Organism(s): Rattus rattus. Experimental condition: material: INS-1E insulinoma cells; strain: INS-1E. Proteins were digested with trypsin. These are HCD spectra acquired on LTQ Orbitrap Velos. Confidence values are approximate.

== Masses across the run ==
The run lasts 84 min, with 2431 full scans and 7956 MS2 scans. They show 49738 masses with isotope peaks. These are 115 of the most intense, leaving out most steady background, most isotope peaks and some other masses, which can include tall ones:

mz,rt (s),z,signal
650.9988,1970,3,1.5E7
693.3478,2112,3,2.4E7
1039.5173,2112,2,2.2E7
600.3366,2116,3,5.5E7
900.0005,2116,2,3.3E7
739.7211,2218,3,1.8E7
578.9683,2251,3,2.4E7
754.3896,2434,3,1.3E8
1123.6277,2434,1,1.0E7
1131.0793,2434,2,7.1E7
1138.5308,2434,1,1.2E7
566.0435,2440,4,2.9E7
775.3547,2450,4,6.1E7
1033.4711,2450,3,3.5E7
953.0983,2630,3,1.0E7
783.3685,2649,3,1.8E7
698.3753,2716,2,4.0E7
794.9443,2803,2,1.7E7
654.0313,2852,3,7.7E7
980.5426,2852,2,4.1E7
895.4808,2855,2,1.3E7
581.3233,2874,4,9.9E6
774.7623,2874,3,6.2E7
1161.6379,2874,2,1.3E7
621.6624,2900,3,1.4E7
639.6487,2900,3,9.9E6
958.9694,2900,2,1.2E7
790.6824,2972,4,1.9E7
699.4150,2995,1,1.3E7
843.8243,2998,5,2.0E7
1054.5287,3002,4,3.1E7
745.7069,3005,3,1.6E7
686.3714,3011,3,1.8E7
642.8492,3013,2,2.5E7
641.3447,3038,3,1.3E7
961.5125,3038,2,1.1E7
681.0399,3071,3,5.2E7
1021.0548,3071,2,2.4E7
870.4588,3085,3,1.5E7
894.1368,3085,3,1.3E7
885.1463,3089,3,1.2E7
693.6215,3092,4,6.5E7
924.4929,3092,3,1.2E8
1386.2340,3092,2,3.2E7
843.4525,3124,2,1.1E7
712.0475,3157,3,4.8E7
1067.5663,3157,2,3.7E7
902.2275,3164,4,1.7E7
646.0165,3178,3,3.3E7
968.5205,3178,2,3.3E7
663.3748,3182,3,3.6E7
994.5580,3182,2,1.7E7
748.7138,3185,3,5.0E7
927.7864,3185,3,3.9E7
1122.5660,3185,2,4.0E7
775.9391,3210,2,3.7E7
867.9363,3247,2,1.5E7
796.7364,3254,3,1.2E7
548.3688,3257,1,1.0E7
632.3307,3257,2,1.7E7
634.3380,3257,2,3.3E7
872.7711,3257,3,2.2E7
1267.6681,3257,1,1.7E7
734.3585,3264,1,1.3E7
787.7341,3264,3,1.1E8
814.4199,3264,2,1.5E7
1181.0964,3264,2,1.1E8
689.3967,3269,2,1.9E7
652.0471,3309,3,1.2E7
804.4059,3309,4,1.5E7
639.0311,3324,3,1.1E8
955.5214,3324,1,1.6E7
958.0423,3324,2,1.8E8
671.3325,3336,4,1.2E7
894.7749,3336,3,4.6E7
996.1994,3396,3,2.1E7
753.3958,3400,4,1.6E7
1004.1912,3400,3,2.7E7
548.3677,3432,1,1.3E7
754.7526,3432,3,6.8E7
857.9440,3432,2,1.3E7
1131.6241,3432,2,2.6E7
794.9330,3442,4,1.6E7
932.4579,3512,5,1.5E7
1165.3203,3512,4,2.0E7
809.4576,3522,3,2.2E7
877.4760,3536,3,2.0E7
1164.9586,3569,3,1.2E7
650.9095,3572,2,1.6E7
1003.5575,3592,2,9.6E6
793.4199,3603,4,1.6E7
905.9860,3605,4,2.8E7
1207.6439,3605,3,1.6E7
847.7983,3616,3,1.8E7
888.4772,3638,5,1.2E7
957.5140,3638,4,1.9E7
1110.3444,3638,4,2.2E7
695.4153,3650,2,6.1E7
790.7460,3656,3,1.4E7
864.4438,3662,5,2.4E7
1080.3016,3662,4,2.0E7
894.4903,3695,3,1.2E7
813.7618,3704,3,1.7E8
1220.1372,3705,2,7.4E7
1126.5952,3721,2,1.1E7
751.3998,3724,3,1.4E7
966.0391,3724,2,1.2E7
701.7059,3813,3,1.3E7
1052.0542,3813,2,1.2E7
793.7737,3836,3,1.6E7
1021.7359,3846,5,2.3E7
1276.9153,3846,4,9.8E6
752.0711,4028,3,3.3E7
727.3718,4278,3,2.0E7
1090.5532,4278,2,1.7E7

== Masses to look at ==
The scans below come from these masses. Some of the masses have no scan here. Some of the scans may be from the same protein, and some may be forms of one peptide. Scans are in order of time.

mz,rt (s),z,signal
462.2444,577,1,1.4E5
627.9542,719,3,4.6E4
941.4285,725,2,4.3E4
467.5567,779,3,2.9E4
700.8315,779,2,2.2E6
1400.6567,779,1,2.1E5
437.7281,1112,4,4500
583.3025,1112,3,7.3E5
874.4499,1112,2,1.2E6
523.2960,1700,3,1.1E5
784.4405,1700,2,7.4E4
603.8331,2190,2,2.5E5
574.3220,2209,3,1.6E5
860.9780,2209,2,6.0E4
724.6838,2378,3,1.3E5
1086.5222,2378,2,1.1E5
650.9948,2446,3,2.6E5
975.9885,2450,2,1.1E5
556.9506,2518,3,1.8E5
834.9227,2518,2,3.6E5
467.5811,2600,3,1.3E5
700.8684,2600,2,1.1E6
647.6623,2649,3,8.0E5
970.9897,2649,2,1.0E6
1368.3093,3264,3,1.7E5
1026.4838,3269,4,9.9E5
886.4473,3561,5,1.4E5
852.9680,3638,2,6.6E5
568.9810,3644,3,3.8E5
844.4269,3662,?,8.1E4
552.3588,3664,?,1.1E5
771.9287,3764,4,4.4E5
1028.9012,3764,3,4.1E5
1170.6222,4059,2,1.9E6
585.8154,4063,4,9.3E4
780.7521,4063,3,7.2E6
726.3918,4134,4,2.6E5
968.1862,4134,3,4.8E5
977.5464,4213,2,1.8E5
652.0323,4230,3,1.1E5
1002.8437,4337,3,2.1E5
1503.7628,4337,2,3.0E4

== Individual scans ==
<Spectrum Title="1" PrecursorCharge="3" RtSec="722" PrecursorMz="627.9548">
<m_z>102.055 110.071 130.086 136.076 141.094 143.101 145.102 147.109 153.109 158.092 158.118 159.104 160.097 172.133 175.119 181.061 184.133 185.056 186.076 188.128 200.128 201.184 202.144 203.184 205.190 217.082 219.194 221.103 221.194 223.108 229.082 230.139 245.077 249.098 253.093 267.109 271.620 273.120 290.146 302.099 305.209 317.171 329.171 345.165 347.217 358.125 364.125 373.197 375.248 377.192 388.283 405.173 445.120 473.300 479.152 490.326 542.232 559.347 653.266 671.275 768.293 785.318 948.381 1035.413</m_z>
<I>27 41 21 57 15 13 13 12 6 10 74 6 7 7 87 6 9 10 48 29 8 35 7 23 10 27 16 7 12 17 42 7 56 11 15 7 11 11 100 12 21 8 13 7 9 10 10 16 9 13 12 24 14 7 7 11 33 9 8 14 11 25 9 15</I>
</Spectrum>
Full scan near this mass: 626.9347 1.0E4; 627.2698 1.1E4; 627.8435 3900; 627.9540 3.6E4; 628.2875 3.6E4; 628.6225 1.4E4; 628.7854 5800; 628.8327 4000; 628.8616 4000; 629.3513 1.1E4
Hits: {"(ac)-ADEGK(itraq8)SYNEHDDR": 0.99}
From: Nuclear RNA export factor 1 (Nxf1, O88984, Rattus norvegicus)
Peak labels: {"102.055": "imm E", "110.071": "imm H", "136.076": "imm Y", "158.092": "y1-NH3", "175.119": "y1", "217.082": "int DE-CO", "229.082": "b2", "245.077": "int DE", "249.098": "int EH-H2O", "253.093": "int HD", "267.109": "int EH", "271.620": "y4++", "273.120": "y2-NH3", "290.146": "y2", "302.099": "int DEG", "305.209": "cleaved tag", "358.125": "b3", "405.173": "y3", "490.326": "int GK(itraq8)", "542.232": "y4", "653.266": "y5-H2O", "671.275": "y5", "768.293": "y6-NH3", "785.318": "y6", "948.381": "y7", "1035.413": "y8"}

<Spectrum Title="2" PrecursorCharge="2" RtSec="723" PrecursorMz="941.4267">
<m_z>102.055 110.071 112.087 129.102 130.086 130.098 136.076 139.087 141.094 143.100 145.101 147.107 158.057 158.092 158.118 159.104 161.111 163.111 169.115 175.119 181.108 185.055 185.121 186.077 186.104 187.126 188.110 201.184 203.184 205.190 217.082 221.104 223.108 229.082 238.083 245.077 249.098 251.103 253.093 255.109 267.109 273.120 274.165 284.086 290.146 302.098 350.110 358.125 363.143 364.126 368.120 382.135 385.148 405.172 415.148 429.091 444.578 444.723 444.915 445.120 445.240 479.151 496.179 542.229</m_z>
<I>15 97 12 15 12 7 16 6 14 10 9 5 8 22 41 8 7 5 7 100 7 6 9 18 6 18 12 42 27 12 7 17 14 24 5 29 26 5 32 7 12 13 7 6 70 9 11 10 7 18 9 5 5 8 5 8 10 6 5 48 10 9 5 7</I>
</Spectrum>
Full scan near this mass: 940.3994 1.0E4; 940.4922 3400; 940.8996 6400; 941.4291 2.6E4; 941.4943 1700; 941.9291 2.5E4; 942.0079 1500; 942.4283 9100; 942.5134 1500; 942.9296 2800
The same neutral mass as scan 1, in a different charge state and at about the same time. Recurring here: scan 1's b2, b3, y1, y2, y3 and y4.
Hits: {"(ac)-ADEGK(itraq8)SYNEHDDR": 0.99}
From: Nuclear RNA export factor 1 (Nxf1, O88984, Rattus norvegicus)
Peak labels: {"102.055": "imm E", "110.071": "imm H", "112.087": "imm R-NH3", "136.076": "imm Y", "158.092": "y1-NH3", "175.119": "y1", "229.082": "b2", "273.120": "y2-NH3", "284.086": "int DEG-H2O", "290.146": "y2", "302.098": "int DEG", "358.125": "b3", "364.126": "int EHD-H2O", "368.120": "int HDD", "382.135": "int EHD", "405.172": "y3", "415.148": "b4", "496.179": "int NEHD", "542.229": "y4"}

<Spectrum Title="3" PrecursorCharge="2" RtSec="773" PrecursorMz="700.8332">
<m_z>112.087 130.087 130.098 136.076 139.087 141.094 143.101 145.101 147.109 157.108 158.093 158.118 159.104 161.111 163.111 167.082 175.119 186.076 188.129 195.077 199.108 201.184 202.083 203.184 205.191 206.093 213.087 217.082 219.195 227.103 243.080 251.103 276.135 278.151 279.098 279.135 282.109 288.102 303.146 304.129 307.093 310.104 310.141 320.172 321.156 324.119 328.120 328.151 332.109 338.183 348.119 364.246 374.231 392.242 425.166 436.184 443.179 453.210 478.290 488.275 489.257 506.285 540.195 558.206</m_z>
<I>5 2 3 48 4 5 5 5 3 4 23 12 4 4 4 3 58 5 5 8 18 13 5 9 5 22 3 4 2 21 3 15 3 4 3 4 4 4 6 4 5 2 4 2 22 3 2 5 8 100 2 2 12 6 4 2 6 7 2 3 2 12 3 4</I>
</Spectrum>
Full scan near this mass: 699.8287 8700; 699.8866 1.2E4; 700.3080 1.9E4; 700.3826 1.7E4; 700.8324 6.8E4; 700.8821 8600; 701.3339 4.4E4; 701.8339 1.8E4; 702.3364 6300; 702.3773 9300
Hits: {"(itraq8)-SNPETDDYR": 0.99}
From: Sec1 family domain-containing protein 1 (Scfd1, Q62991, Rattus norvegicus)
Peak labels: {"112.087": "imm R-NH3", "136.076": "imm Y", "157.108": "y1-H2O", "158.093": "y1-NH3", "175.119": "y1", "199.108": "int PE-CO", "217.082": "int TD", "227.103": "int PE", "251.103": "int DY-CO", "279.098": "int DY", "310.141": "int PET-H2O", "320.172": "y2-H2O", "321.156": "y2-NH3", "328.151": "int PET", "332.109": "int TDD", "338.183": "y2", "364.246": "a1", "392.242": "b1", "436.184": "y3-NH3", "443.179": "int PETD", "453.210": "y3", "478.290": "a2", "488.275": "b2-H2O", "489.257": "b2-NH3", "506.285": "b2", "558.206": "int PETDD"}

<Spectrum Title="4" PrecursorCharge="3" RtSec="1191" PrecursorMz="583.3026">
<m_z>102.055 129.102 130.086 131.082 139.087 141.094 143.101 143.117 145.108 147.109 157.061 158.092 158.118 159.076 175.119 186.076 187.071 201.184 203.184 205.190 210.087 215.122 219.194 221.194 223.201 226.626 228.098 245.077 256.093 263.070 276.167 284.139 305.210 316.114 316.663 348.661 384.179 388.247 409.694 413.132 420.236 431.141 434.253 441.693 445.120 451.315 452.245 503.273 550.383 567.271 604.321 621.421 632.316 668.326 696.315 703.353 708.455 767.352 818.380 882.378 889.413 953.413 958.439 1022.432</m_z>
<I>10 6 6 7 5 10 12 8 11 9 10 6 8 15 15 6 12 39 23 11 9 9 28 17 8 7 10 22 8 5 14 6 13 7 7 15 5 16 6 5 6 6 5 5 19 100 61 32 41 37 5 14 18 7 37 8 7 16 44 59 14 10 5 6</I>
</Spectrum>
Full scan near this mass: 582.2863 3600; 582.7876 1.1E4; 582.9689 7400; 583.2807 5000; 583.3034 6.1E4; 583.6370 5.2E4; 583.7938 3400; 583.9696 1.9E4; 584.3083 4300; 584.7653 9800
Hits: {"(itraq8)-M(ox)DEADASSAVK(itraq8)": 0.99}
From: TAR DNA-binding protein 43 (Tardbp, A0A8I6GLU8, Rattus norvegicus)
Peak labels: {"102.055": "imm E", "305.210": "cleaved tag", "316.114": "int DEA", "431.141": "int DEAD", "451.315": "y1", "452.245": "b1", "503.273": "b2-CH4SO", "550.383": "y2", "567.271": "b2", "621.421": "y3", "632.316": "b3-CH4SO", "696.315": "b3", "703.353": "b4-CH4SO", "708.455": "y4", "767.352": "b4", "818.380": "b5-CH4SO", "882.378": "b5", "889.413": "b6-CH4SO", "953.413": "b6", "1022.432": "b7-H2O"}

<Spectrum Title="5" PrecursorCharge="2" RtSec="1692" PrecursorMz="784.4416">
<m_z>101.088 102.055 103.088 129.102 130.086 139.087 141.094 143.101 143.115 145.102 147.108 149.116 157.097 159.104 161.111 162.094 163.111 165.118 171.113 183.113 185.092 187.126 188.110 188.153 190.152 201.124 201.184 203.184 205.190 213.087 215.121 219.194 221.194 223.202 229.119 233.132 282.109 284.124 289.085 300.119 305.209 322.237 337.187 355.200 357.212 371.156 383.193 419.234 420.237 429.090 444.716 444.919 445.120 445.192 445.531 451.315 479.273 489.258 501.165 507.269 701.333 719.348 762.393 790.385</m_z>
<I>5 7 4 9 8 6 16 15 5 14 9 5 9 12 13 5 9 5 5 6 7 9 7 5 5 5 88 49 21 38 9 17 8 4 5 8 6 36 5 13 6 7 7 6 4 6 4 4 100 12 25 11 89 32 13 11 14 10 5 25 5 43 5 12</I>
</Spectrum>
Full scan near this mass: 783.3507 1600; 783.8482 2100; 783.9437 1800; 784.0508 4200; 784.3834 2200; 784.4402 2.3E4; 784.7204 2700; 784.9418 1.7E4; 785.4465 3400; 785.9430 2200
Hits: {"(itraq8)-DSPDAVEVK(itraq8)": 0.99}
From: General transcription factor II-I repeat domain-containing protein 1 (Gtf2ird1, A0A0G2K5X2, Rattus norvegicus)
Peak labels: {"102.055": "imm E", "282.109": "int SPD-H2O", "284.124": "int PDA", "300.119": "int SPD", "305.209": "cleaved tag", "371.156": "int SPDA", "383.193": "int PDAV", "420.237": "b1", "451.315": "y1", "479.273": "a2", "489.258": "b2-H2O", "507.269": "b2", "701.333": "b4-H2O", "719.348": "b4", "762.393": "a5", "790.385": "b5"}

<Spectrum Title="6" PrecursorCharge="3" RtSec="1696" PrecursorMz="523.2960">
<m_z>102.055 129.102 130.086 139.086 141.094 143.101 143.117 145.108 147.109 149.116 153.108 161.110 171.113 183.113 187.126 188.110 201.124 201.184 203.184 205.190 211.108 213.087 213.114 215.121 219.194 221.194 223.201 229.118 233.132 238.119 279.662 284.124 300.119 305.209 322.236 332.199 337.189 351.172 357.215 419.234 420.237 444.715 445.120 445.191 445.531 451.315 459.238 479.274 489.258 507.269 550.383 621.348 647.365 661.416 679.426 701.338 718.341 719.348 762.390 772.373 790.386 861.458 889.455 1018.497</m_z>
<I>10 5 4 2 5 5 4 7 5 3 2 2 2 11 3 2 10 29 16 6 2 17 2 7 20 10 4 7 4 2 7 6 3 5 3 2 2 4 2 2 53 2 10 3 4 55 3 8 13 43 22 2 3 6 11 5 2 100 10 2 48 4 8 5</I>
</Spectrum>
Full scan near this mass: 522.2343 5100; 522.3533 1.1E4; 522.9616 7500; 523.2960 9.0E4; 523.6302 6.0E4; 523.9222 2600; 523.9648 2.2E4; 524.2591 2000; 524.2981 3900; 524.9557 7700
Same neutral mass as scan 5, in a different charge state and at about the same time. Recurring here: scan 5's b1, b2, b4, b5 and y1.
Hits: {"(itraq8)-DSPDAVEVK(itraq8)": 0.99}
From: General transcription factor II-I repeat domain-containing protein 1 (Gtf2ird1, A0A0G2K5X2, Rattus norvegicus)
Peak labels: {"102.055": "imm E", "143.117": "int AV-CO", "171.113": "int AV", "201.124": "int VE-CO", "211.108": "int VE-H2O", "213.087": "int PD", "229.118": "int VE", "284.124": "int PDA", "300.119": "int SPD", "305.209": "cleaved tag", "420.237": "b1", "451.315": "y1", "479.274": "a2", "489.258": "b2-H2O", "507.269": "b2", "550.383": "y2", "661.416": "y3-H2O", "679.426": "y3", "701.338": "b4-H2O", "719.348": "b4", "762.390": "a5", "772.373": "b5-H2O", "790.386": "b5", "861.458": "a6", "889.455": "b6", "1018.497": "b7"}

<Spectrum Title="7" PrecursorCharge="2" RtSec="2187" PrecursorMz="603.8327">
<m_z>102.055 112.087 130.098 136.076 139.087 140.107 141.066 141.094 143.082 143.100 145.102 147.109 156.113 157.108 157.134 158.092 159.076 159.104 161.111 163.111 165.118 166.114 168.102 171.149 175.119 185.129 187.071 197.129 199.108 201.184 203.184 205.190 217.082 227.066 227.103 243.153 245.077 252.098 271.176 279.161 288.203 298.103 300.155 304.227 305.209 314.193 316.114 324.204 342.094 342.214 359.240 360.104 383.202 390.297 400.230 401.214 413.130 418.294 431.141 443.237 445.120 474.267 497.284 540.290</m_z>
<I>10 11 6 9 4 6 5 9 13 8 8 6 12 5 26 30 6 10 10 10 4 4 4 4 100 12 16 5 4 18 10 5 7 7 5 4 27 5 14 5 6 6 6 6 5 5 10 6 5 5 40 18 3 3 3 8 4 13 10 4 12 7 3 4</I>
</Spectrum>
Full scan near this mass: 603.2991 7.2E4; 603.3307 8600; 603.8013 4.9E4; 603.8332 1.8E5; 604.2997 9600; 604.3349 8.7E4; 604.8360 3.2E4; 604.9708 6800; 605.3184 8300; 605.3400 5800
Hits: {"(itraq8)-IADEDALR": 0.99}
From: E3 ubiquitin-protein ligase BRE1B (Rnf40, Q8CJB9, Rattus norvegicus)
Peak labels: {"102.055": "imm E", "112.087": "imm R-NH3", "157.108": "y1-H2O", "158.092": "y1-NH3", "175.119": "y1", "271.176": "y2-NH3", "288.203": "y2", "298.103": "int ADE-H2O", "300.155": "int DAL", "305.209": "cleaved tag", "316.114": "int ADE", "342.094": "int DED-H2O", "342.214": "y3-NH3", "359.240": "y3", "360.104": "int DED", "418.294": "b1", "431.141": "int ADED", "474.267": "y4"}

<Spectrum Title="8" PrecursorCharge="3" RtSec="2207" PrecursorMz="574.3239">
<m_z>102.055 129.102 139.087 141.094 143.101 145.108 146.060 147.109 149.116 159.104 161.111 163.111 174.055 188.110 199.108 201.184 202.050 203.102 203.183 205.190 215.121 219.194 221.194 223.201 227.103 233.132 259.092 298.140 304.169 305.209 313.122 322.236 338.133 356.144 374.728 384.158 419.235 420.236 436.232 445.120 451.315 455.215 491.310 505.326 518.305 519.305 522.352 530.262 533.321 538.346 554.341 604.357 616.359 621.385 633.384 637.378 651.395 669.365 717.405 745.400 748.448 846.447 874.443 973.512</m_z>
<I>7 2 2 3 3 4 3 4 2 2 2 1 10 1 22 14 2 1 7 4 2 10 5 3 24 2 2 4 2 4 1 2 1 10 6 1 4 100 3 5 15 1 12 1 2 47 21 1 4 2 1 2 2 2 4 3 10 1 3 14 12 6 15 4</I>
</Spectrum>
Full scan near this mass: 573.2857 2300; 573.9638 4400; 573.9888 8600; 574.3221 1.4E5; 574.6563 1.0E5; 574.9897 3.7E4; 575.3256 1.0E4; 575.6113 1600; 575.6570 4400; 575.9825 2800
Hits: {"(itraq8)-DVPEEVPEAK(itraq8)": 0.99}
From: Nucleosome assembly protein 1-like 3 (Nap1l3, Q924R9, Rattus norvegicus)
Peak labels: {"102.055": "imm E", "199.108": "int PE-CO", "227.103": "int PE", "259.092": "int EE", "298.140": "int PEA", "305.209": "cleaved tag", "338.133": "int PEE-H2O", "356.144": "int PEE", "374.728": "y4++", "420.236": "b1", "451.315": "y1", "455.215": "int VPEE", "491.310": "a2", "505.326": "y2-NH3", "519.305": "b2", "522.352": "y2", "616.359": "b3", "633.384": "y3-H2O", "651.395": "y3", "717.405": "a4", "745.400": "b4", "748.448": "y4", "846.447": "a5", "874.443": "b5", "973.512": "b6"}

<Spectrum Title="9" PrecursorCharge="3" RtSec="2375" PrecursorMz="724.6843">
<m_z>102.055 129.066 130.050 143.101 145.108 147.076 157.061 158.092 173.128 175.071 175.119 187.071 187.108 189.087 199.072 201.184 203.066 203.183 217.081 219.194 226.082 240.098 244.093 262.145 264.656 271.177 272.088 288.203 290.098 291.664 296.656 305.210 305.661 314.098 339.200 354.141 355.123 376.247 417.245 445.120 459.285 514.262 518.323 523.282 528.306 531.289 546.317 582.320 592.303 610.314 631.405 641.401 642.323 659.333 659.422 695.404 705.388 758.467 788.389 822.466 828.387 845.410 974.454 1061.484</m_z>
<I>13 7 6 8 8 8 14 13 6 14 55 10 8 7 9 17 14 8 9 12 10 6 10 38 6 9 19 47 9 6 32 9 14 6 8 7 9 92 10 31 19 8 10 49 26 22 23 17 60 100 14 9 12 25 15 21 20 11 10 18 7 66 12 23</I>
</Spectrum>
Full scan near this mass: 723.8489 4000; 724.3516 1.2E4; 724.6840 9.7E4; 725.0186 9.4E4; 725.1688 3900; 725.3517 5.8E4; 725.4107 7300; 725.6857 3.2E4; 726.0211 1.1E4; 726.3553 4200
Hits: {"(itraq8)-AM(ox)SLVSSDSEGEQNELR": 0.99}
From: Inositol 1,4,5-trisphosphate-gated calcium channel ITPR1 (Itpr1, P29994, Rattus norvegicus)
Peak labels: {"102.055": "imm E", "147.076": "int SS-CO", "157.061": "int SS-H2O", "158.092": "y1-NH3", "175.071": "int SS", "175.119": "y1", "187.071": "int EG", "187.108": "int VS", "189.087": "int SE-CO", "199.072": "int SE-H2O", "203.066": "int SD", "217.081": "int SE", "226.082": "int NE-H2O", "244.093": "int NE", "271.177": "y2-NH3", "272.088": "int SSD-H2O", "288.203": "y2", "290.098": "int SSD", "305.210": "cleaved tag", "376.247": "b1", "417.245": "y3", "459.285": "b2-CH4SO", "514.262": "y4-NH3", "523.282": "b2", "531.289": "y4", "546.317": "b3-CH4SO", "582.320": "a3", "592.303": "b3-H2O", "610.314": "b3", "642.323": "y5-NH3", "705.388": "b4-H2O", "758.467": "b5-CH4SO", "788.389": "y6", "822.466": "b5", "828.387": "y7-NH3", "845.410": "y7", "974.454": "y8", "1061.484": "y9"}

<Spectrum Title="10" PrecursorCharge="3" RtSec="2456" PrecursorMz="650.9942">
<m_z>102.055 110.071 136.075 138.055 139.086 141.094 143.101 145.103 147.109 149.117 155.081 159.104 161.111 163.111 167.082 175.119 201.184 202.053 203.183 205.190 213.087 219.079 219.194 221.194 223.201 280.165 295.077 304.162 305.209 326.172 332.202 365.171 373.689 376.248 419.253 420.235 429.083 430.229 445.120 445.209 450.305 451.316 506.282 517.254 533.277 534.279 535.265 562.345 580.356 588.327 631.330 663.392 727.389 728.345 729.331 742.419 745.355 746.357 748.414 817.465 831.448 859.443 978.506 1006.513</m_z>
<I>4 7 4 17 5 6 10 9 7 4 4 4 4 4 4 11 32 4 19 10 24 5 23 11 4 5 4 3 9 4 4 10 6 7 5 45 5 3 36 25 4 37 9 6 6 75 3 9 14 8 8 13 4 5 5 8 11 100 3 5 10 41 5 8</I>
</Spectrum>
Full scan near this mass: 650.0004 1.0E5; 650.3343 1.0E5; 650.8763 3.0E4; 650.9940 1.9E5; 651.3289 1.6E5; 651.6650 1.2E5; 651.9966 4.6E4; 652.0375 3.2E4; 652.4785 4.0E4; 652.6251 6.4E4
Hits: {"(itraq8)-DNPDLFAM(ox)M(ox)EK(itraq8)": 0.99}
From: WD repeat-containing protein 35 (Wdr35, A6N6J5, Rattus norvegicus)
Peak labels: {"102.055": "imm E", "213.087": "int PD", "219.079": "int AM(ox)", "295.077": "int M(ox)M(ox)", "305.209": "cleaved tag", "326.172": "int PDL", "420.235": "b1", "451.316": "y1", "506.282": "a2", "517.254": "b2-NH3", "534.279": "b2", "562.345": "y2-H2O", "580.356": "y2", "631.330": "b3", "663.392": "y3-CH4SO", "727.389": "y3", "728.345": "b4-H2O", "729.331": "b4-NH3", "746.357": "b4", "831.448": "a5", "859.443": "b5", "978.506": "a6", "1006.513": "b6"}

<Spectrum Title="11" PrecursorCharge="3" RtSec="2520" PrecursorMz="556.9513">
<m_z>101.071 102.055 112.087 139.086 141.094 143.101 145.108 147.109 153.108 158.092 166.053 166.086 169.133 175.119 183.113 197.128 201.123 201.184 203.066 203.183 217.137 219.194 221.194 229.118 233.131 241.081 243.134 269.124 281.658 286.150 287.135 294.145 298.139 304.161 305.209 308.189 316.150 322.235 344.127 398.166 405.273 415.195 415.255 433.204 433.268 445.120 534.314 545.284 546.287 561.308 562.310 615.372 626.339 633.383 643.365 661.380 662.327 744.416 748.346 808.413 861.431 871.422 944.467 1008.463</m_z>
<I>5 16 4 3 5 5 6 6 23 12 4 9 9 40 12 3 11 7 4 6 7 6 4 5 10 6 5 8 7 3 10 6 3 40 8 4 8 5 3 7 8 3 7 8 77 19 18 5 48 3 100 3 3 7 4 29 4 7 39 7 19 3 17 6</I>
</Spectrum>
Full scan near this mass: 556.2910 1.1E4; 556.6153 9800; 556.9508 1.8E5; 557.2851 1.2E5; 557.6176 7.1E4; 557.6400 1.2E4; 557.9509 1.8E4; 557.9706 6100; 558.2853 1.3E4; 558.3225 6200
Hits: {"(itraq8)-QEVM(ox)ISDLEER": 0.99}
From: Myosin-10 (Myh10, Q9JLT0, Rattus norvegicus)
Peak labels: {"101.071": "imm Q", "102.055": "imm E", "112.087": "imm R-NH3", "158.092": "y1-NH3", "175.119": "y1", "183.113": "int IS-H2O", "201.123": "int IS", "203.066": "int SD", "229.118": "int EV", "243.134": "int LE", "286.150": "y2-H2O", "287.135": "y2-NH3", "298.139": "int ISD-H2O", "304.161": "y2", "305.209": "cleaved tag", "316.150": "int ISD", "405.273": "a1", "415.195": "y3-H2O", "433.204": "y3", "433.268": "b1", "534.314": "a2", "545.284": "b2-NH3", "546.287": "y4", "562.310": "b2", "633.383": "a3", "643.365": "b3-H2O", "661.380": "b3", "744.416": "b4-CH4SO", "748.346": "y6", "808.413": "b4", "861.431": "y7", "944.467": "y8-CH4SO", "1008.463": "y8"}

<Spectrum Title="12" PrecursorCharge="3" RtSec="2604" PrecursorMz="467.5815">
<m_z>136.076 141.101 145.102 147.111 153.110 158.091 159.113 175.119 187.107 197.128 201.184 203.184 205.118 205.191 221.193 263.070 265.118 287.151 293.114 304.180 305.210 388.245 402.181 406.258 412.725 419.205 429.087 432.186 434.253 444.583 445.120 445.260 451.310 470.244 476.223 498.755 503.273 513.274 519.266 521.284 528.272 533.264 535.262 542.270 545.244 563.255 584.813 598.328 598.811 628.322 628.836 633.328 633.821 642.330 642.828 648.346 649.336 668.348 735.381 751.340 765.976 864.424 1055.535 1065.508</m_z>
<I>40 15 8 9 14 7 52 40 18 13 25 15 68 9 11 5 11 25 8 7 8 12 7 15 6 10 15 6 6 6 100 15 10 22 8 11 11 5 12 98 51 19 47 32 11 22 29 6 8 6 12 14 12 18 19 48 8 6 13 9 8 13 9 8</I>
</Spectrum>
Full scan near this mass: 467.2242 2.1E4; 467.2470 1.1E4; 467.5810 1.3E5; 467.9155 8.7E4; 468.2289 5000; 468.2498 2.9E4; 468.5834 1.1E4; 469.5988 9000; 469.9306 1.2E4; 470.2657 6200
Hits: {"(itraq8)-TDFRDGSISV": 0.99}
From: 2-hydroxyacyl-CoA lyase 2 (Ilvbl, A6K931, Rattus norvegicus)
Peak labels: {"187.107": "y2-H2O", "205.118": "y2", "305.210": "cleaved tag", "406.258": "b1", "412.725": "b4++", "419.205": "int DFR", "470.244": "b5++", "476.223": "int FRDG", "498.755": "b6++", "503.273": "b2-H2O", "521.284": "b2", "533.264": "b7-H2O++", "542.270": "b7++", "598.811": "b8++", "633.328": "b9-H2O++", "633.821": "b9-NH3++", "642.330": "b9++", "642.828": "b9++ M+1", "668.348": "b3", "1065.508": "b7-H2O"}

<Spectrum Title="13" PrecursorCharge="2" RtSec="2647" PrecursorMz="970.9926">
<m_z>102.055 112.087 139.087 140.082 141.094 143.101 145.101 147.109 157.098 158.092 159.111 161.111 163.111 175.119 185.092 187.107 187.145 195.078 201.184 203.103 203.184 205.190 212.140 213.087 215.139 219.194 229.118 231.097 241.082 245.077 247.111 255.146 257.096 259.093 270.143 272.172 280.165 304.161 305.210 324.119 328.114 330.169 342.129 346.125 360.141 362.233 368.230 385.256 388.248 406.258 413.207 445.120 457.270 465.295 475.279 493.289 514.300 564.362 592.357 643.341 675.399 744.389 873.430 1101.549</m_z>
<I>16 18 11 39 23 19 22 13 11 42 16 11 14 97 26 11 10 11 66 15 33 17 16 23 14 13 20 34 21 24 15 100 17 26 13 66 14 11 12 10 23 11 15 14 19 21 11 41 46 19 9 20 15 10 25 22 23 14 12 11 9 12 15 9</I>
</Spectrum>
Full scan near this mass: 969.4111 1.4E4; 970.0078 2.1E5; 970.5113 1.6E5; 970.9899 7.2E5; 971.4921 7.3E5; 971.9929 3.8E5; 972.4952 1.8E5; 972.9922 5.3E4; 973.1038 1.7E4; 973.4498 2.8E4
Hits: {"(itraq8)-TSVM(ox)TLDETEELPR": 0.99}
From: Nuclear pore complex protein Nup107 (Nup107, P52590, Rattus norvegicus)
Peak labels: {"102.055": "imm E", "112.087": "imm R-NH3", "158.092": "y1-NH3", "175.119": "y1", "255.146": "y2-NH3", "272.172": "y2", "305.210": "cleaved tag", "328.114": "int DET-H2O", "330.169": "int TLD", "342.129": "int ETE-H2O", "346.125": "int DET", "360.141": "int ETE", "368.230": "y3-NH3", "385.256": "y3", "406.258": "b1", "465.295": "a2", "475.279": "b2-H2O", "493.289": "b2", "514.300": "y4", "564.362": "a3", "592.357": "b3", "643.341": "y5", "675.399": "b4-CH4SO", "744.389": "y6", "873.430": "y7", "1101.549": "y9"}

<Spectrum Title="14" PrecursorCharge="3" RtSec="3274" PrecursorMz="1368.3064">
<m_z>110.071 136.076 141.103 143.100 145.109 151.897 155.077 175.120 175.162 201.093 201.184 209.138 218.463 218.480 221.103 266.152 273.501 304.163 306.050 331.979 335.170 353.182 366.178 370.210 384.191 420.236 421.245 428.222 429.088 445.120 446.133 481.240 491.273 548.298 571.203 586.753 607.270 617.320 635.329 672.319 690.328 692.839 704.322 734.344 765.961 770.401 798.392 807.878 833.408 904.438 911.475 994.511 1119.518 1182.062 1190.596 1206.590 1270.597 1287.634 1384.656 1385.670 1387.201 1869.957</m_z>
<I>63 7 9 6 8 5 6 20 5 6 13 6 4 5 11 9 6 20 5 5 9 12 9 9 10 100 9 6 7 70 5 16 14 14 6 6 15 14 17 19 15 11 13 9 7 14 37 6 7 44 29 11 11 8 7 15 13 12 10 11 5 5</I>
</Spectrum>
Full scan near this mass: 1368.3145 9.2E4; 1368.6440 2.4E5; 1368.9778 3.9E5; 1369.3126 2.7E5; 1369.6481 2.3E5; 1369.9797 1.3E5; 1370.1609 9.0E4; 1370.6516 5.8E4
Hits: {"(itraq8)-DAGSYLM(ox)M(ox)EHVTGALSDLSFGEAPPASQPSLSSEER": 0.90}
From: Glycogenin-1 (Gyg1, O08730, Rattus norvegicus)
Peak labels: {"110.071": "imm H", "136.076": "imm Y", "175.120": "y1", "266.152": "int APP", "304.163": "y2", "353.182": "int PPAS", "366.178": "int EHV", "384.191": "int PASQ", "420.236": "b1", "421.245": "b1 M+1", "481.240": "int PPASQ", "491.273": "b2", "548.298": "b3", "607.270": "y5", "617.320": "b4-H2O", "635.329": "b4", "692.839": "y13++", "770.401": "a5", "798.392": "b5", "904.438": "y8", "911.475": "b6", "994.511": "b7-CH4SO", "1119.518": "y10", "1270.597": "y12-NH3", "1287.634": "y12", "1384.656": "y13", "1385.670": "y13 M+1"}

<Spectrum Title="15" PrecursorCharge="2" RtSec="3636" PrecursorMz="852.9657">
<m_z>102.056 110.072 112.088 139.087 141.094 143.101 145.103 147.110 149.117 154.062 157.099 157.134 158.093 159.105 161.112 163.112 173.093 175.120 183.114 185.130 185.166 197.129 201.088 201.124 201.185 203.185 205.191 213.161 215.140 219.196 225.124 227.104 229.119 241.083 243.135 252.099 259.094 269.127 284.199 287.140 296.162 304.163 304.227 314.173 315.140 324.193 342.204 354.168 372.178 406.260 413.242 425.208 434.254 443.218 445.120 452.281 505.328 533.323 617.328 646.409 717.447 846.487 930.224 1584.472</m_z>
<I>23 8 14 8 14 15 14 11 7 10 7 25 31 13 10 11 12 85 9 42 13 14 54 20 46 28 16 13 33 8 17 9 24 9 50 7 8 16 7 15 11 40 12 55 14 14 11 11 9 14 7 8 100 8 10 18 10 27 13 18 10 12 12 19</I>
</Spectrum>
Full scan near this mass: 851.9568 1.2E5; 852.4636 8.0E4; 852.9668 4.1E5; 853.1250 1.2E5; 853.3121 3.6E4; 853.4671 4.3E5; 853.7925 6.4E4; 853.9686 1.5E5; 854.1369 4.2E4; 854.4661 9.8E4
Hits: {"(itraq8)-EVLAELEALEER": 0.99}
From: Phosphoenolpyruvate carboxykinase [GTP], mitochondrial (Pck2, F1LQJ7, Rattus norvegicus)
Peak labels: {"102.056": "imm E", "112.088": "imm R-NH3", "158.093": "y1-NH3", "175.120": "y1", "284.199": "int VLA", "287.140": "y2-NH3", "296.162": "int LAE-H2O", "304.163": "y2", "314.173": "int LAE", "354.168": "int ELE-H2O", "372.178": "int ELE", "406.260": "a1", "413.242": "int VLAE", "434.254": "b1", "443.218": "int AELE", "505.328": "a2", "533.323": "b2", "617.328": "y5", "646.409": "b3", "717.447": "b4", "846.487": "b5"}

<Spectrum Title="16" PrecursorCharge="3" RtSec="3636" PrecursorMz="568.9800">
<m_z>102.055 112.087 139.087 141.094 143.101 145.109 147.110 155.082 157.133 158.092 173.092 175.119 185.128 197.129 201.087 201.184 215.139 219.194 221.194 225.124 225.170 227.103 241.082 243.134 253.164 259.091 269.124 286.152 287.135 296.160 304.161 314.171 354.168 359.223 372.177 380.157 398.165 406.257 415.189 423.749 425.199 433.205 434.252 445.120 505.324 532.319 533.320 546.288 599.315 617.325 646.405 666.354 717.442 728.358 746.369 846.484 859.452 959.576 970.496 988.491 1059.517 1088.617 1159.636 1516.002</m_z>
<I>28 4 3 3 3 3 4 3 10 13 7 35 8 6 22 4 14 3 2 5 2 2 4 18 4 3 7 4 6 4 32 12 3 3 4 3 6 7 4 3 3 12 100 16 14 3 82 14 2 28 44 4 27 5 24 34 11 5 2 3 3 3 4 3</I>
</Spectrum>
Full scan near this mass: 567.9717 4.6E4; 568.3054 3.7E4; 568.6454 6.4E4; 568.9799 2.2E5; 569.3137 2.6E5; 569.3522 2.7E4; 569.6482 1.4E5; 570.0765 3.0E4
Same neutral mass as scan 15, at another charge and at about the same time. Recurring here: scan 15's b1, b2, b3, b4, b5, y1, y2 and y5.
Hits: {"(itraq8)-EVLAELEALEER": 0.99}
From: Phosphoenolpyruvate carboxykinase [GTP], mitochondrial (Pck2, F1LQJ7, Rattus norvegicus)
Peak labels: {"102.055": "imm E", "112.087": "imm R-NH3", "157.133": "int LA-CO", "158.092": "y1-NH3", "173.092": "int AE-CO", "175.119": "y1", "185.128": "int LA", "201.087": "int AE", "215.139": "int EL-CO", "225.124": "int EL-H2O", "241.082": "int EE-H2O", "243.134": "int EL", "259.091": "int EE", "286.152": "y2-H2O", "287.135": "y2-NH3", "296.160": "int LAE-H2O", "304.161": "y2", "314.171": "int LAE", "354.168": "int ELE-H2O", "372.177": "int ELE", "406.257": "a1", "415.189": "y3-H2O", "433.205": "y3", "434.252": "b1", "505.324": "a2", "533.320": "b2", "546.288": "y4", "599.315": "y5-H2O", "617.325": "y5", "646.405": "b3", "717.442": "b4", "728.358": "y6-H2O", "746.369": "y6", "846.484": "b5", "859.452": "y7", "959.576": "b6", "970.496": "y8-H2O", "988.491": "y8", "1059.517": "y9", "1088.617": "b7", "1159.636": "b8"}

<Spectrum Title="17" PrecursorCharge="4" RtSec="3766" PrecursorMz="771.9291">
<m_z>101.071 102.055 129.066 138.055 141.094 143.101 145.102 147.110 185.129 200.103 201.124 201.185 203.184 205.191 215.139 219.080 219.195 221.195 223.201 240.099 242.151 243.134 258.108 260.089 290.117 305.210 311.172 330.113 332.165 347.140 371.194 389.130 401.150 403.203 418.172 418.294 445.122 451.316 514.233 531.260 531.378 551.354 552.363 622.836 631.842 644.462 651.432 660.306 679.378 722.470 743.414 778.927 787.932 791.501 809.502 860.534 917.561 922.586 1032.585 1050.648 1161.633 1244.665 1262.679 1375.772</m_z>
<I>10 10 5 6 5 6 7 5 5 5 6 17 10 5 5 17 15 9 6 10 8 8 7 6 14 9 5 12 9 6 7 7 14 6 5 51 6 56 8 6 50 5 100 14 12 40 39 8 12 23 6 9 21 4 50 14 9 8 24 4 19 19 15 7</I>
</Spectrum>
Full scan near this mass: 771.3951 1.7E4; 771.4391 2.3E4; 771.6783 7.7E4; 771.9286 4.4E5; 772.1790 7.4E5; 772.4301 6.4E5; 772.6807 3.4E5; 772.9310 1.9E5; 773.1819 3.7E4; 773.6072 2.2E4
Hits: {"(itraq8)-LLLESGDETLQAM(ox)ALEQISAVTK(itraq8)": 0.99}
From: NBAS subunit of NRZ tethering complex (Nbas, F1M0U5, Rattus norvegicus)
Peak labels: {"101.071": "imm Q", "102.055": "imm E", "185.129": "int AL", "200.103": "int QA", "201.124": "int IS", "215.139": "int TL", "219.080": "int AM(ox)", "240.099": "int EQ-H2O", "242.151": "int LQ", "243.134": "int LE", "258.108": "int EQ", "260.089": "int SGD", "290.117": "int AM(ox)A", "305.210": "cleaved tag", "332.165": "int M(ox)AL", "347.140": "int QAM(ox)", "371.194": "int LEQ", "389.130": "int ESGD", "403.203": "int AM(ox)AL", "418.172": "int QAM(ox)A", "418.294": "b1", "451.316": "y1", "531.378": "b2", "552.363": "y2", "644.462": "b3", "651.432": "y3", "722.470": "y4", "791.501": "y5-H2O", "809.502": "y5", "860.534": "b5", "917.561": "b6", "922.586": "y6", "1032.585": "b7", "1050.648": "y7", "1161.633": "b8", "1244.665": "b9-H2O", "1262.679": "b9", "1375.772": "b10"}

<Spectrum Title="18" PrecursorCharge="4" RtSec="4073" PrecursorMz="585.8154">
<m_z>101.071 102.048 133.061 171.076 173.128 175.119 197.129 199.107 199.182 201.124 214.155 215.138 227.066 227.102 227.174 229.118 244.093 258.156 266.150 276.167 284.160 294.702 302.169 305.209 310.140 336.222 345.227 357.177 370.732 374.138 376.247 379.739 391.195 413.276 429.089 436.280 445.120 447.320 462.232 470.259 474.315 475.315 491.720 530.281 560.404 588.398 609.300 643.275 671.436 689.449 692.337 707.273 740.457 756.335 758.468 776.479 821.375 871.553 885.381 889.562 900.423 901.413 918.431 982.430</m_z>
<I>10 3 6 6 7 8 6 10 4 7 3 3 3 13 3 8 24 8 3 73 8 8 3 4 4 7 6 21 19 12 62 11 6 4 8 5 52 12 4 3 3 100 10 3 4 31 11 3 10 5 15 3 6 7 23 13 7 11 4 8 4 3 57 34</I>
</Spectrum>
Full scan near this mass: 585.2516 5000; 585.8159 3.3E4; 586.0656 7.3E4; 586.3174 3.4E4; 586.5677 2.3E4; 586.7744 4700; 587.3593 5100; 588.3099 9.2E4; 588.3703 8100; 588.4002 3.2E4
Hits: {"(itraq8)-AVITSLLDQIPEM(ox)FADTR": 0.99}
From: SEC24 homolog C, COPII coat complex component (Sec24c, A0A0G2K626, Rattus norvegicus)
Peak labels: {"101.071": "imm Q", "173.128": "int SL-CO", "175.119": "y1", "197.129": "int IT-H2O", "199.107": "int PE-CO", "199.182": "int LL-CO", "201.124": "int SL", "215.138": "int IT", "227.102": "int PE", "227.174": "int LL", "229.118": "int LD", "244.093": "int DQ", "258.156": "y2-H2O", "276.167": "y2", "284.160": "int ITS-H2O", "302.169": "int ITS", "305.209": "cleaved tag", "357.177": "int LDQ", "374.138": "int PEM(ox)", "376.247": "b1", "391.195": "y3", "447.320": "a2", "462.232": "y4", "470.259": "int LLDQ", "475.315": "b2", "491.720": "y8++", "560.404": "a3", "588.398": "b3", "609.300": "y5", "671.436": "b4-H2O", "689.449": "b4", "692.337": "y6-CH4SO", "707.273": "int PEM(ox)FAD", "756.335": "y6", "758.468": "b5-H2O", "776.479": "b5", "821.375": "y7-CH4SO", "871.553": "b6-H2O", "885.381": "y7", "889.562": "b6", "918.431": "y8-CH4SO", "982.430": "y8"}

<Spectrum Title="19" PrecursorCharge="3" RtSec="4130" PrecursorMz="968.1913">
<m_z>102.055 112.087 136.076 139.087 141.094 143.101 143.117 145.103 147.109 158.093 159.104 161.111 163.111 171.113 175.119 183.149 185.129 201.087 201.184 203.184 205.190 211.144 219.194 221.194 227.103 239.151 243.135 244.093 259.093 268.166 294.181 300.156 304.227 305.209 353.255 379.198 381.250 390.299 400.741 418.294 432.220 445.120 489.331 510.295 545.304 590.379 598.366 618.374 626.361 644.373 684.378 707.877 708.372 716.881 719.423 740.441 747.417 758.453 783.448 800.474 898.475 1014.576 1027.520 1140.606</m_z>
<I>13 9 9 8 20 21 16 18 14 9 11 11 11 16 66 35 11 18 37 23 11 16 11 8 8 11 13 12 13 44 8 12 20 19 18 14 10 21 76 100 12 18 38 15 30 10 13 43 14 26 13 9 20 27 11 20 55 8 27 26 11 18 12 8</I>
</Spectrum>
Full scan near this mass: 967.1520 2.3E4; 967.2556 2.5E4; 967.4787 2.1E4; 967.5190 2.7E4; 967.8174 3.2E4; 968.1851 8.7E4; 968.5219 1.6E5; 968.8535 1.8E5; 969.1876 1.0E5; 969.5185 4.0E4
Hits: {"(itraq8)-LAEEPLGLEVDQFLEDVRLQER": 0.90}
From: Ribosome biogenesis protein NOP53 (Nop53, Q6QLN3, Rattus norvegicus)
Peak labels: {"102.055": "imm E", "112.087": "imm R-NH3", "143.117": "int LG-CO", "158.093": "y1-NH3", "171.113": "int LG", "175.119": "y1", "183.149": "int PL-CO", "201.087": "int AE", "211.144": "int PL", "227.103": "int EP", "243.135": "int LE", "244.093": "int DQ", "259.093": "int EE", "268.166": "int PLG", "300.156": "int GLE", "305.209": "cleaved tag", "381.250": "int PLGL", "390.299": "a1", "400.741": "y6++", "418.294": "b1", "432.220": "y3", "489.331": "b2", "510.295": "int PLGLE", "545.304": "y4", "590.379": "a3", "618.374": "b3", "684.378": "y5-NH3", "707.877": "y11-H2O++", "708.372": "y11-NH3++", "716.881": "y11++", "719.423": "a4", "747.417": "b4", "783.448": "y6-NH3", "800.474": "y6", "898.475": "y7-NH3", "1014.576": "b7", "1027.520": "y8-NH3", "1140.606": "y9-NH3"}

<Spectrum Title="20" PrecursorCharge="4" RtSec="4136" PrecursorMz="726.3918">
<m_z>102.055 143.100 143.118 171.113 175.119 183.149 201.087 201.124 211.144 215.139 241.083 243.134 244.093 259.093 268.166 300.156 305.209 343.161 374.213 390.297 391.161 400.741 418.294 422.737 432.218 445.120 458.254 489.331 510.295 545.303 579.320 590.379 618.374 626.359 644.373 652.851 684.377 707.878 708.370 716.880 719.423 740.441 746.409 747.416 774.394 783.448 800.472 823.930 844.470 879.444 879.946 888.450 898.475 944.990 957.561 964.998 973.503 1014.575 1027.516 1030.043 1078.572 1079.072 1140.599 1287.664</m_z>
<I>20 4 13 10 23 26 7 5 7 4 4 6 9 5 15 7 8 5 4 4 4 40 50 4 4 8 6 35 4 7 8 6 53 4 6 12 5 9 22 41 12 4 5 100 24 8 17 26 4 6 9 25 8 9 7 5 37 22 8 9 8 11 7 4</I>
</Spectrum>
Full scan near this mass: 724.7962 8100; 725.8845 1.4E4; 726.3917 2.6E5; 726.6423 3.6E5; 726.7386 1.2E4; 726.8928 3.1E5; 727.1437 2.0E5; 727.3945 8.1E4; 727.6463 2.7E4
The same neutral mass as scan 19, at another charge and at about the same time. Shared peaks include scan 19's b4, b7, y1, y3, y4, y6, y6++ and y11++.
Hits: {"(itraq8)-LAEEPLGLEVDQFLEDVRLQER": 0.99}
From: Ribosome biogenesis protein NOP53 (Nop53, Q6QLN3, Rattus norvegicus)
Peak labels: {"102.055": "imm E", "143.118": "int LG-CO", "171.113": "int LG", "175.119": "y1", "183.149": "int PL-CO", "201.087": "int AE", "211.144": "int PL", "215.139": "int LE-CO", "241.083": "int EE-H2O", "243.134": "int LE", "244.093": "int DQ", "259.093": "int EE", "268.166": "int PLG", "300.156": "int GLE", "305.209": "cleaved tag", "343.161": "int VDQ", "390.297": "a1", "391.161": "int DQF", "400.741": "y6++", "418.294": "b1", "432.218": "y3", "458.254": "y7++", "489.331": "b2", "510.295": "int PLGLE", "545.303": "y4", "579.320": "y9++", "590.379": "a3", "618.374": "b3", "652.851": "y10++", "684.377": "y5-NH3", "707.878": "y11-H2O++", "708.370": "y11-NH3++", "716.880": "y11++", "719.423": "a4", "747.416": "b4", "774.394": "y12++", "783.448": "y6-NH3", "800.472": "y6", "823.930": "y13++", "844.470": "b5", "879.444": "y14-H2O++", "879.946": "y14-H2O++ M+1", "888.450": "y14++", "898.475": "y7-NH3", "944.990": "y15++", "957.561": "b6", "964.998": "y16-NH3++", "973.503": "y16++", "1014.575": "b7", "1027.516": "y8-NH3", "1030.043": "y17++", "1078.572": "y18++", "1079.072": "y18++ M+1", "1140.599": "y9-NH3", "1287.664": "y10-NH3"}

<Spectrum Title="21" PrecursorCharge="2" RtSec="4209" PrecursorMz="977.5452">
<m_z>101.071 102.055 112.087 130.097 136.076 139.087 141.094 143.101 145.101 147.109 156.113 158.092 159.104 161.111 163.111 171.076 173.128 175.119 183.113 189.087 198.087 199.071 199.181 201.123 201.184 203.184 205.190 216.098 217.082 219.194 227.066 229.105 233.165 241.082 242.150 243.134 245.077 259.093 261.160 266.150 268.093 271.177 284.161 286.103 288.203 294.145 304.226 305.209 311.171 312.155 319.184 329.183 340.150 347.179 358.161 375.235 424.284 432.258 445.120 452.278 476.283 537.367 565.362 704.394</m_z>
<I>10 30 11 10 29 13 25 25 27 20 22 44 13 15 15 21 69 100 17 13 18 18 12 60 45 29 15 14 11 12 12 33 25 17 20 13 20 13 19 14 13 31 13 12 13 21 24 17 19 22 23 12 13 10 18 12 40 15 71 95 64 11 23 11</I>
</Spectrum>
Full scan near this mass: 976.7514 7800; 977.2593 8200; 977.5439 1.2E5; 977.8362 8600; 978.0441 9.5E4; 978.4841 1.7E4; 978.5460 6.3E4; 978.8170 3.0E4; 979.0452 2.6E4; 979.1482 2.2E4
Hits: {"(itraq8)-FLLQSLEDLDTSLR": 0.99}
From: Cryptochrome-2 (Cry2, Q923I8, Rattus norvegicus)
Peak labels: {"101.071": "imm Q", "102.055": "imm E", "112.087": "imm R-NH3", "158.092": "y1-NH3", "175.119": "y1", "271.177": "y2-NH3", "288.203": "y2", "305.209": "cleaved tag", "311.171": "int LQS-H2O", "329.183": "int LQS", "340.150": "int LED-H2O", "358.161": "int LED", "375.235": "y3", "424.284": "a1", "452.278": "b1", "476.283": "y4", "537.367": "a2", "565.362": "b2", "704.394": "y6"}

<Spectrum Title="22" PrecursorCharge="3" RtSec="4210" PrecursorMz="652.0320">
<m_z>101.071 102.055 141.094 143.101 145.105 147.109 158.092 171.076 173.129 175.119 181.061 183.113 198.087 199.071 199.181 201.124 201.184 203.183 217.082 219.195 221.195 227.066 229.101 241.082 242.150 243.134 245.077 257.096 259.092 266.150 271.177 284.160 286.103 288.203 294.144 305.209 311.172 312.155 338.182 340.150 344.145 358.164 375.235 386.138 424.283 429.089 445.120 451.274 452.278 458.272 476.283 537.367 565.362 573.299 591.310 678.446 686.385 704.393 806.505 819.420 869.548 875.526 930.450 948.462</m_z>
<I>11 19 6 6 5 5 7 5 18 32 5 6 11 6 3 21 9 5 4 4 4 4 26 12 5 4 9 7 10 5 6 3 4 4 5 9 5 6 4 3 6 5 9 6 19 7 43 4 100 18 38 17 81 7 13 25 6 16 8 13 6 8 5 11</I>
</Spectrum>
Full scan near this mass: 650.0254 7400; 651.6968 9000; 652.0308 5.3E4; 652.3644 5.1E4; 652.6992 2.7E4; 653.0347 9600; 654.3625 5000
Same neutral mass as scan 21, at another charge and at about the same time. Recurring here: that scan's b1, b2, y1, y2, y3, y4 and y6.
Hits: {"(itraq8)-FLLQSLEDLDTSLR": 0.99}
From: Cryptochrome-2 (Cry2, Q923I8, Rattus norvegicus)
Peak labels: {"101.071": "imm Q", "102.055": "imm E", "158.092": "y1-NH3", "173.129": "int SL-CO", "175.119": "y1", "183.113": "int SL-H2O", "199.071": "int DT-H2O", "201.124": "int SL", "217.082": "int DT", "227.066": "int ED-H2O", "242.150": "int LQ", "243.134": "int LE", "245.077": "int ED", "271.177": "y2-NH3", "288.203": "y2", "305.209": "cleaved tag", "340.150": "int LED-H2O", "344.145": "int DLD", "358.164": "int LED", "375.235": "y3", "424.283": "a1", "452.278": "b1", "458.272": "y4-H2O", "476.283": "y4", "537.367": "a2", "565.362": "b2", "573.299": "y5-H2O", "591.310": "y5", "678.446": "b3", "686.385": "y6-H2O", "704.393": "y6", "806.505": "b4", "819.420": "y7", "875.526": "b5-H2O", "930.450": "y8-H2O", "948.462": "y8"}

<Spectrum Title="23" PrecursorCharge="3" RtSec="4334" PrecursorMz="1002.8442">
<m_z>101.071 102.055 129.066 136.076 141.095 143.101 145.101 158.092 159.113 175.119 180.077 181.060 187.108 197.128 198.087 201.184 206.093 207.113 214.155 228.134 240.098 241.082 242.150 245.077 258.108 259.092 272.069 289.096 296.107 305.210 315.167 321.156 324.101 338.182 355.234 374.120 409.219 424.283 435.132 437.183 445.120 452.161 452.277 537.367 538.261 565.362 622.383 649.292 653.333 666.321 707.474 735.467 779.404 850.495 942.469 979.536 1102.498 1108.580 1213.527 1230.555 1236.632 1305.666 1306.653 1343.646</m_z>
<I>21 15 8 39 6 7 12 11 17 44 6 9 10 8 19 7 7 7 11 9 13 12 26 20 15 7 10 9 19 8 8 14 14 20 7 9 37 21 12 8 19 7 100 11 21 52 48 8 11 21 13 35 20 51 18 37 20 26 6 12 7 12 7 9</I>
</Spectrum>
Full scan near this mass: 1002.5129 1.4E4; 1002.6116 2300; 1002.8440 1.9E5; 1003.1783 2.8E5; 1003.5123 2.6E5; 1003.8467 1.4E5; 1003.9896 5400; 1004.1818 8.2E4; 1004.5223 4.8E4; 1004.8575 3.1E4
Hits: {"(itraq8)-FLGLDEEQSVQLLQC(cam)YLQEAYR": 0.99}
From: Nucleoporin NUP188 (Nup188, F1LRC6, Rattus norvegicus)
Peak labels: {"101.071": "imm Q", "102.055": "imm E", "136.076": "imm Y", "158.092": "y1-NH3", "159.113": "int SV-CO", "175.119": "y1", "187.108": "int SV", "214.155": "int QL-CO", "228.134": "int VQ", "240.098": "int EQ-H2O", "241.082": "int EE-H2O", "242.150": "int QL", "245.077": "int DE", "258.108": "int EQ", "259.092": "int EE", "289.096": "int QC(cam)", "296.107": "int C(cam)Y-CO", "305.210": "cleaved tag", "315.167": "int QSV", "321.156": "y2-NH3", "324.101": "int C(cam)Y", "338.182": "y2", "355.234": "int QLL", "374.120": "int DEE", "409.219": "y3", "424.283": "a1", "437.183": "int C(cam)YL", "452.161": "int QC(cam)Y", "452.277": "b1", "537.367": "a2", "538.261": "y4", "565.362": "b2", "622.383": "b3", "649.292": "y5-NH3", "666.321": "y5", "707.474": "a4", "735.467": "b4", "779.404": "y6", "850.495": "b5", "942.469": "y7", "979.536": "b6", "1102.498": "y8", "1108.580": "b7", "1213.527": "y9-NH3", "1230.555": "y9", "1236.632": "b8", "1305.666": "b9-H2O", "1306.653": "b9-NH3", "1343.646": "y10"}

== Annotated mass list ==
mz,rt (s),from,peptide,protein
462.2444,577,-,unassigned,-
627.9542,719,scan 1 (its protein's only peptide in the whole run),(ac)-ADEGK(itraq8)SYNEHDDR,Nxf1 (rests on one peptide)
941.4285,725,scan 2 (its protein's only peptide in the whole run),(ac)-ADEGK(itraq8)SYNEHDDR,Nxf1 (rests on one peptide)
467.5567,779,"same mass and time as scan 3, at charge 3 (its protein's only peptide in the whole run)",(itraq8)-SNPETDDYR,Scfd1 (rests on one peptide)
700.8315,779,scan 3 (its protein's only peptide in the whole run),(itraq8)-SNPETDDYR,Scfd1 (rests on one peptide)
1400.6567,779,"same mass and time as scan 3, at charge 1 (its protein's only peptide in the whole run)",(itraq8)-SNPETDDYR,Scfd1 (rests on one peptide)
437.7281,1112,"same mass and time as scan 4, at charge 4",(itraq8)-M(ox)DEADASSAVK(itraq8),Tardbp
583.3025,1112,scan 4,(itraq8)-M(ox)DEADASSAVK(itraq8),Tardbp
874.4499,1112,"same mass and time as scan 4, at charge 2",(itraq8)-M(ox)DEADASSAVK(itraq8),Tardbp
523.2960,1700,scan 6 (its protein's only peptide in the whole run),(itraq8)-DSPDAVEVK(itraq8),Gtf2ird1 (rests on one peptide)
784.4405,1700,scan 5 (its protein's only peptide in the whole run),(itraq8)-DSPDAVEVK(itraq8),Gtf2ird1 (rests on one peptide)
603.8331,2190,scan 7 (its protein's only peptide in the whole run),(itraq8)-IADEDALR,Rnf40 (rests on one peptide)
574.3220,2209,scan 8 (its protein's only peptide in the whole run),(itraq8)-DVPEEVPEAK(itraq8),Nap1l3 (rests on one peptide)
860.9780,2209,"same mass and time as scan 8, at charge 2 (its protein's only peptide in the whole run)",(itraq8)-DVPEEVPEAK(itraq8),Nap1l3 (rests on one peptide)
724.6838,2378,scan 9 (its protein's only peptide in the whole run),(itraq8)-AM(ox)SLVSSDSEGEQNELR,Itpr1 (rests on one peptide)
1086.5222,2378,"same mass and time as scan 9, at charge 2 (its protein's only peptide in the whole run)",(itraq8)-AM(ox)SLVSSDSEGEQNELR,Itpr1 (rests on one peptide)
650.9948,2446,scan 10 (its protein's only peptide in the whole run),(itraq8)-DNPDLFAM(ox)M(ox)EK(itraq8),Wdr35 (rests on one peptide)
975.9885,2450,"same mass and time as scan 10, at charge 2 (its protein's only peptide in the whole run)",(itraq8)-DNPDLFAM(ox)M(ox)EK(itraq8),Wdr35 (rests on one peptide)
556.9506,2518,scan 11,(itraq8)-QEVM(ox)ISDLEER,Myh10
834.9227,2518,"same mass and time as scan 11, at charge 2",(itraq8)-QEVM(ox)ISDLEER,Myh10
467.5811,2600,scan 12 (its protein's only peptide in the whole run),(itraq8)-TDFRDGSISV,Ilvbl (rests on one peptide)
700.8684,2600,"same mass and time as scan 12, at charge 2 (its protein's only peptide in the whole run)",(itraq8)-TDFRDGSISV,Ilvbl (rests on one peptide)
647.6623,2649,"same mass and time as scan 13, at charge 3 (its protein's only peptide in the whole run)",(itraq8)-TSVM(ox)TLDETEELPR,Nup107 (rests on one peptide)
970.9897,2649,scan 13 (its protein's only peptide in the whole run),(itraq8)-TSVM(ox)TLDETEELPR,Nup107 (rests on one peptide)
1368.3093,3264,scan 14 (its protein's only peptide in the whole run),(itraq8)-DAGSYLM(ox)M(ox)EHVTGALSDLSFGEAPPASQPSLSSEER,Gyg1 (rests on one peptide)
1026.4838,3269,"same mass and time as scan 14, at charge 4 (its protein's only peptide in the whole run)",(itraq8)-DAGSYLM(ox)M(ox)EHVTGALSDLSFGEAPPASQPSLSSEER,Gyg1 (rests on one peptide)
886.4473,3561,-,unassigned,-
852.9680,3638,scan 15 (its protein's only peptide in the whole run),(itraq8)-EVLAELEALEER,Pck2 (rests on one peptide)
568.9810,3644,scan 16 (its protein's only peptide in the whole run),(itraq8)-EVLAELEALEER,Pck2 (rests on one peptide)
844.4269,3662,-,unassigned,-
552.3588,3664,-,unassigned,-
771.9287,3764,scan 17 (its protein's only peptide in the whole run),(itraq8)-LLLESGDETLQAM(ox)ALEQISAVTK(itraq8),Nbas (rests on one peptide)
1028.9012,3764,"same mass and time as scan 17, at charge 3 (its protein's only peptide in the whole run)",(itraq8)-LLLESGDETLQAM(ox)ALEQISAVTK(itraq8),Nbas (rests on one peptide)
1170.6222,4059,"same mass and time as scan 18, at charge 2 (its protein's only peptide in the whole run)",(itraq8)-AVITSLLDQIPEM(ox)FADTR,Sec24c (rests on one peptide)
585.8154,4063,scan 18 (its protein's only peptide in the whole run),(itraq8)-AVITSLLDQIPEM(ox)FADTR,Sec24c (rests on one peptide)
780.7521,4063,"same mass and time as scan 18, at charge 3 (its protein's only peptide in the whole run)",(itraq8)-AVITSLLDQIPEM(ox)FADTR,Sec24c (rests on one peptide)
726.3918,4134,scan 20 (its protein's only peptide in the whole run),(itraq8)-LAEEPLGLEVDQFLEDVRLQER,Nop53 (rests on one peptide)
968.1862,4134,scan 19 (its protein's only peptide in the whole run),(itraq8)-LAEEPLGLEVDQFLEDVRLQER,Nop53 (rests on one peptide)
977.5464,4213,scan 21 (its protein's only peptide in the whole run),(itraq8)-FLLQSLEDLDTSLR,Cry2 (rests on one peptide)
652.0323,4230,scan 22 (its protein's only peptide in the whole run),(itraq8)-FLLQSLEDLDTSLR,Cry2 (rests on one peptide)
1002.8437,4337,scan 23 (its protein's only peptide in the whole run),(itraq8)-FLGLDEEQSVQLLQC(cam)YLQEAYR,Nup188 (rests on one peptide)
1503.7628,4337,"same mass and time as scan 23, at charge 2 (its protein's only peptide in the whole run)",(itraq8)-FLGLDEEQSVQLLQC(cam)YLQEAYR,Nup188 (rests on one peptide)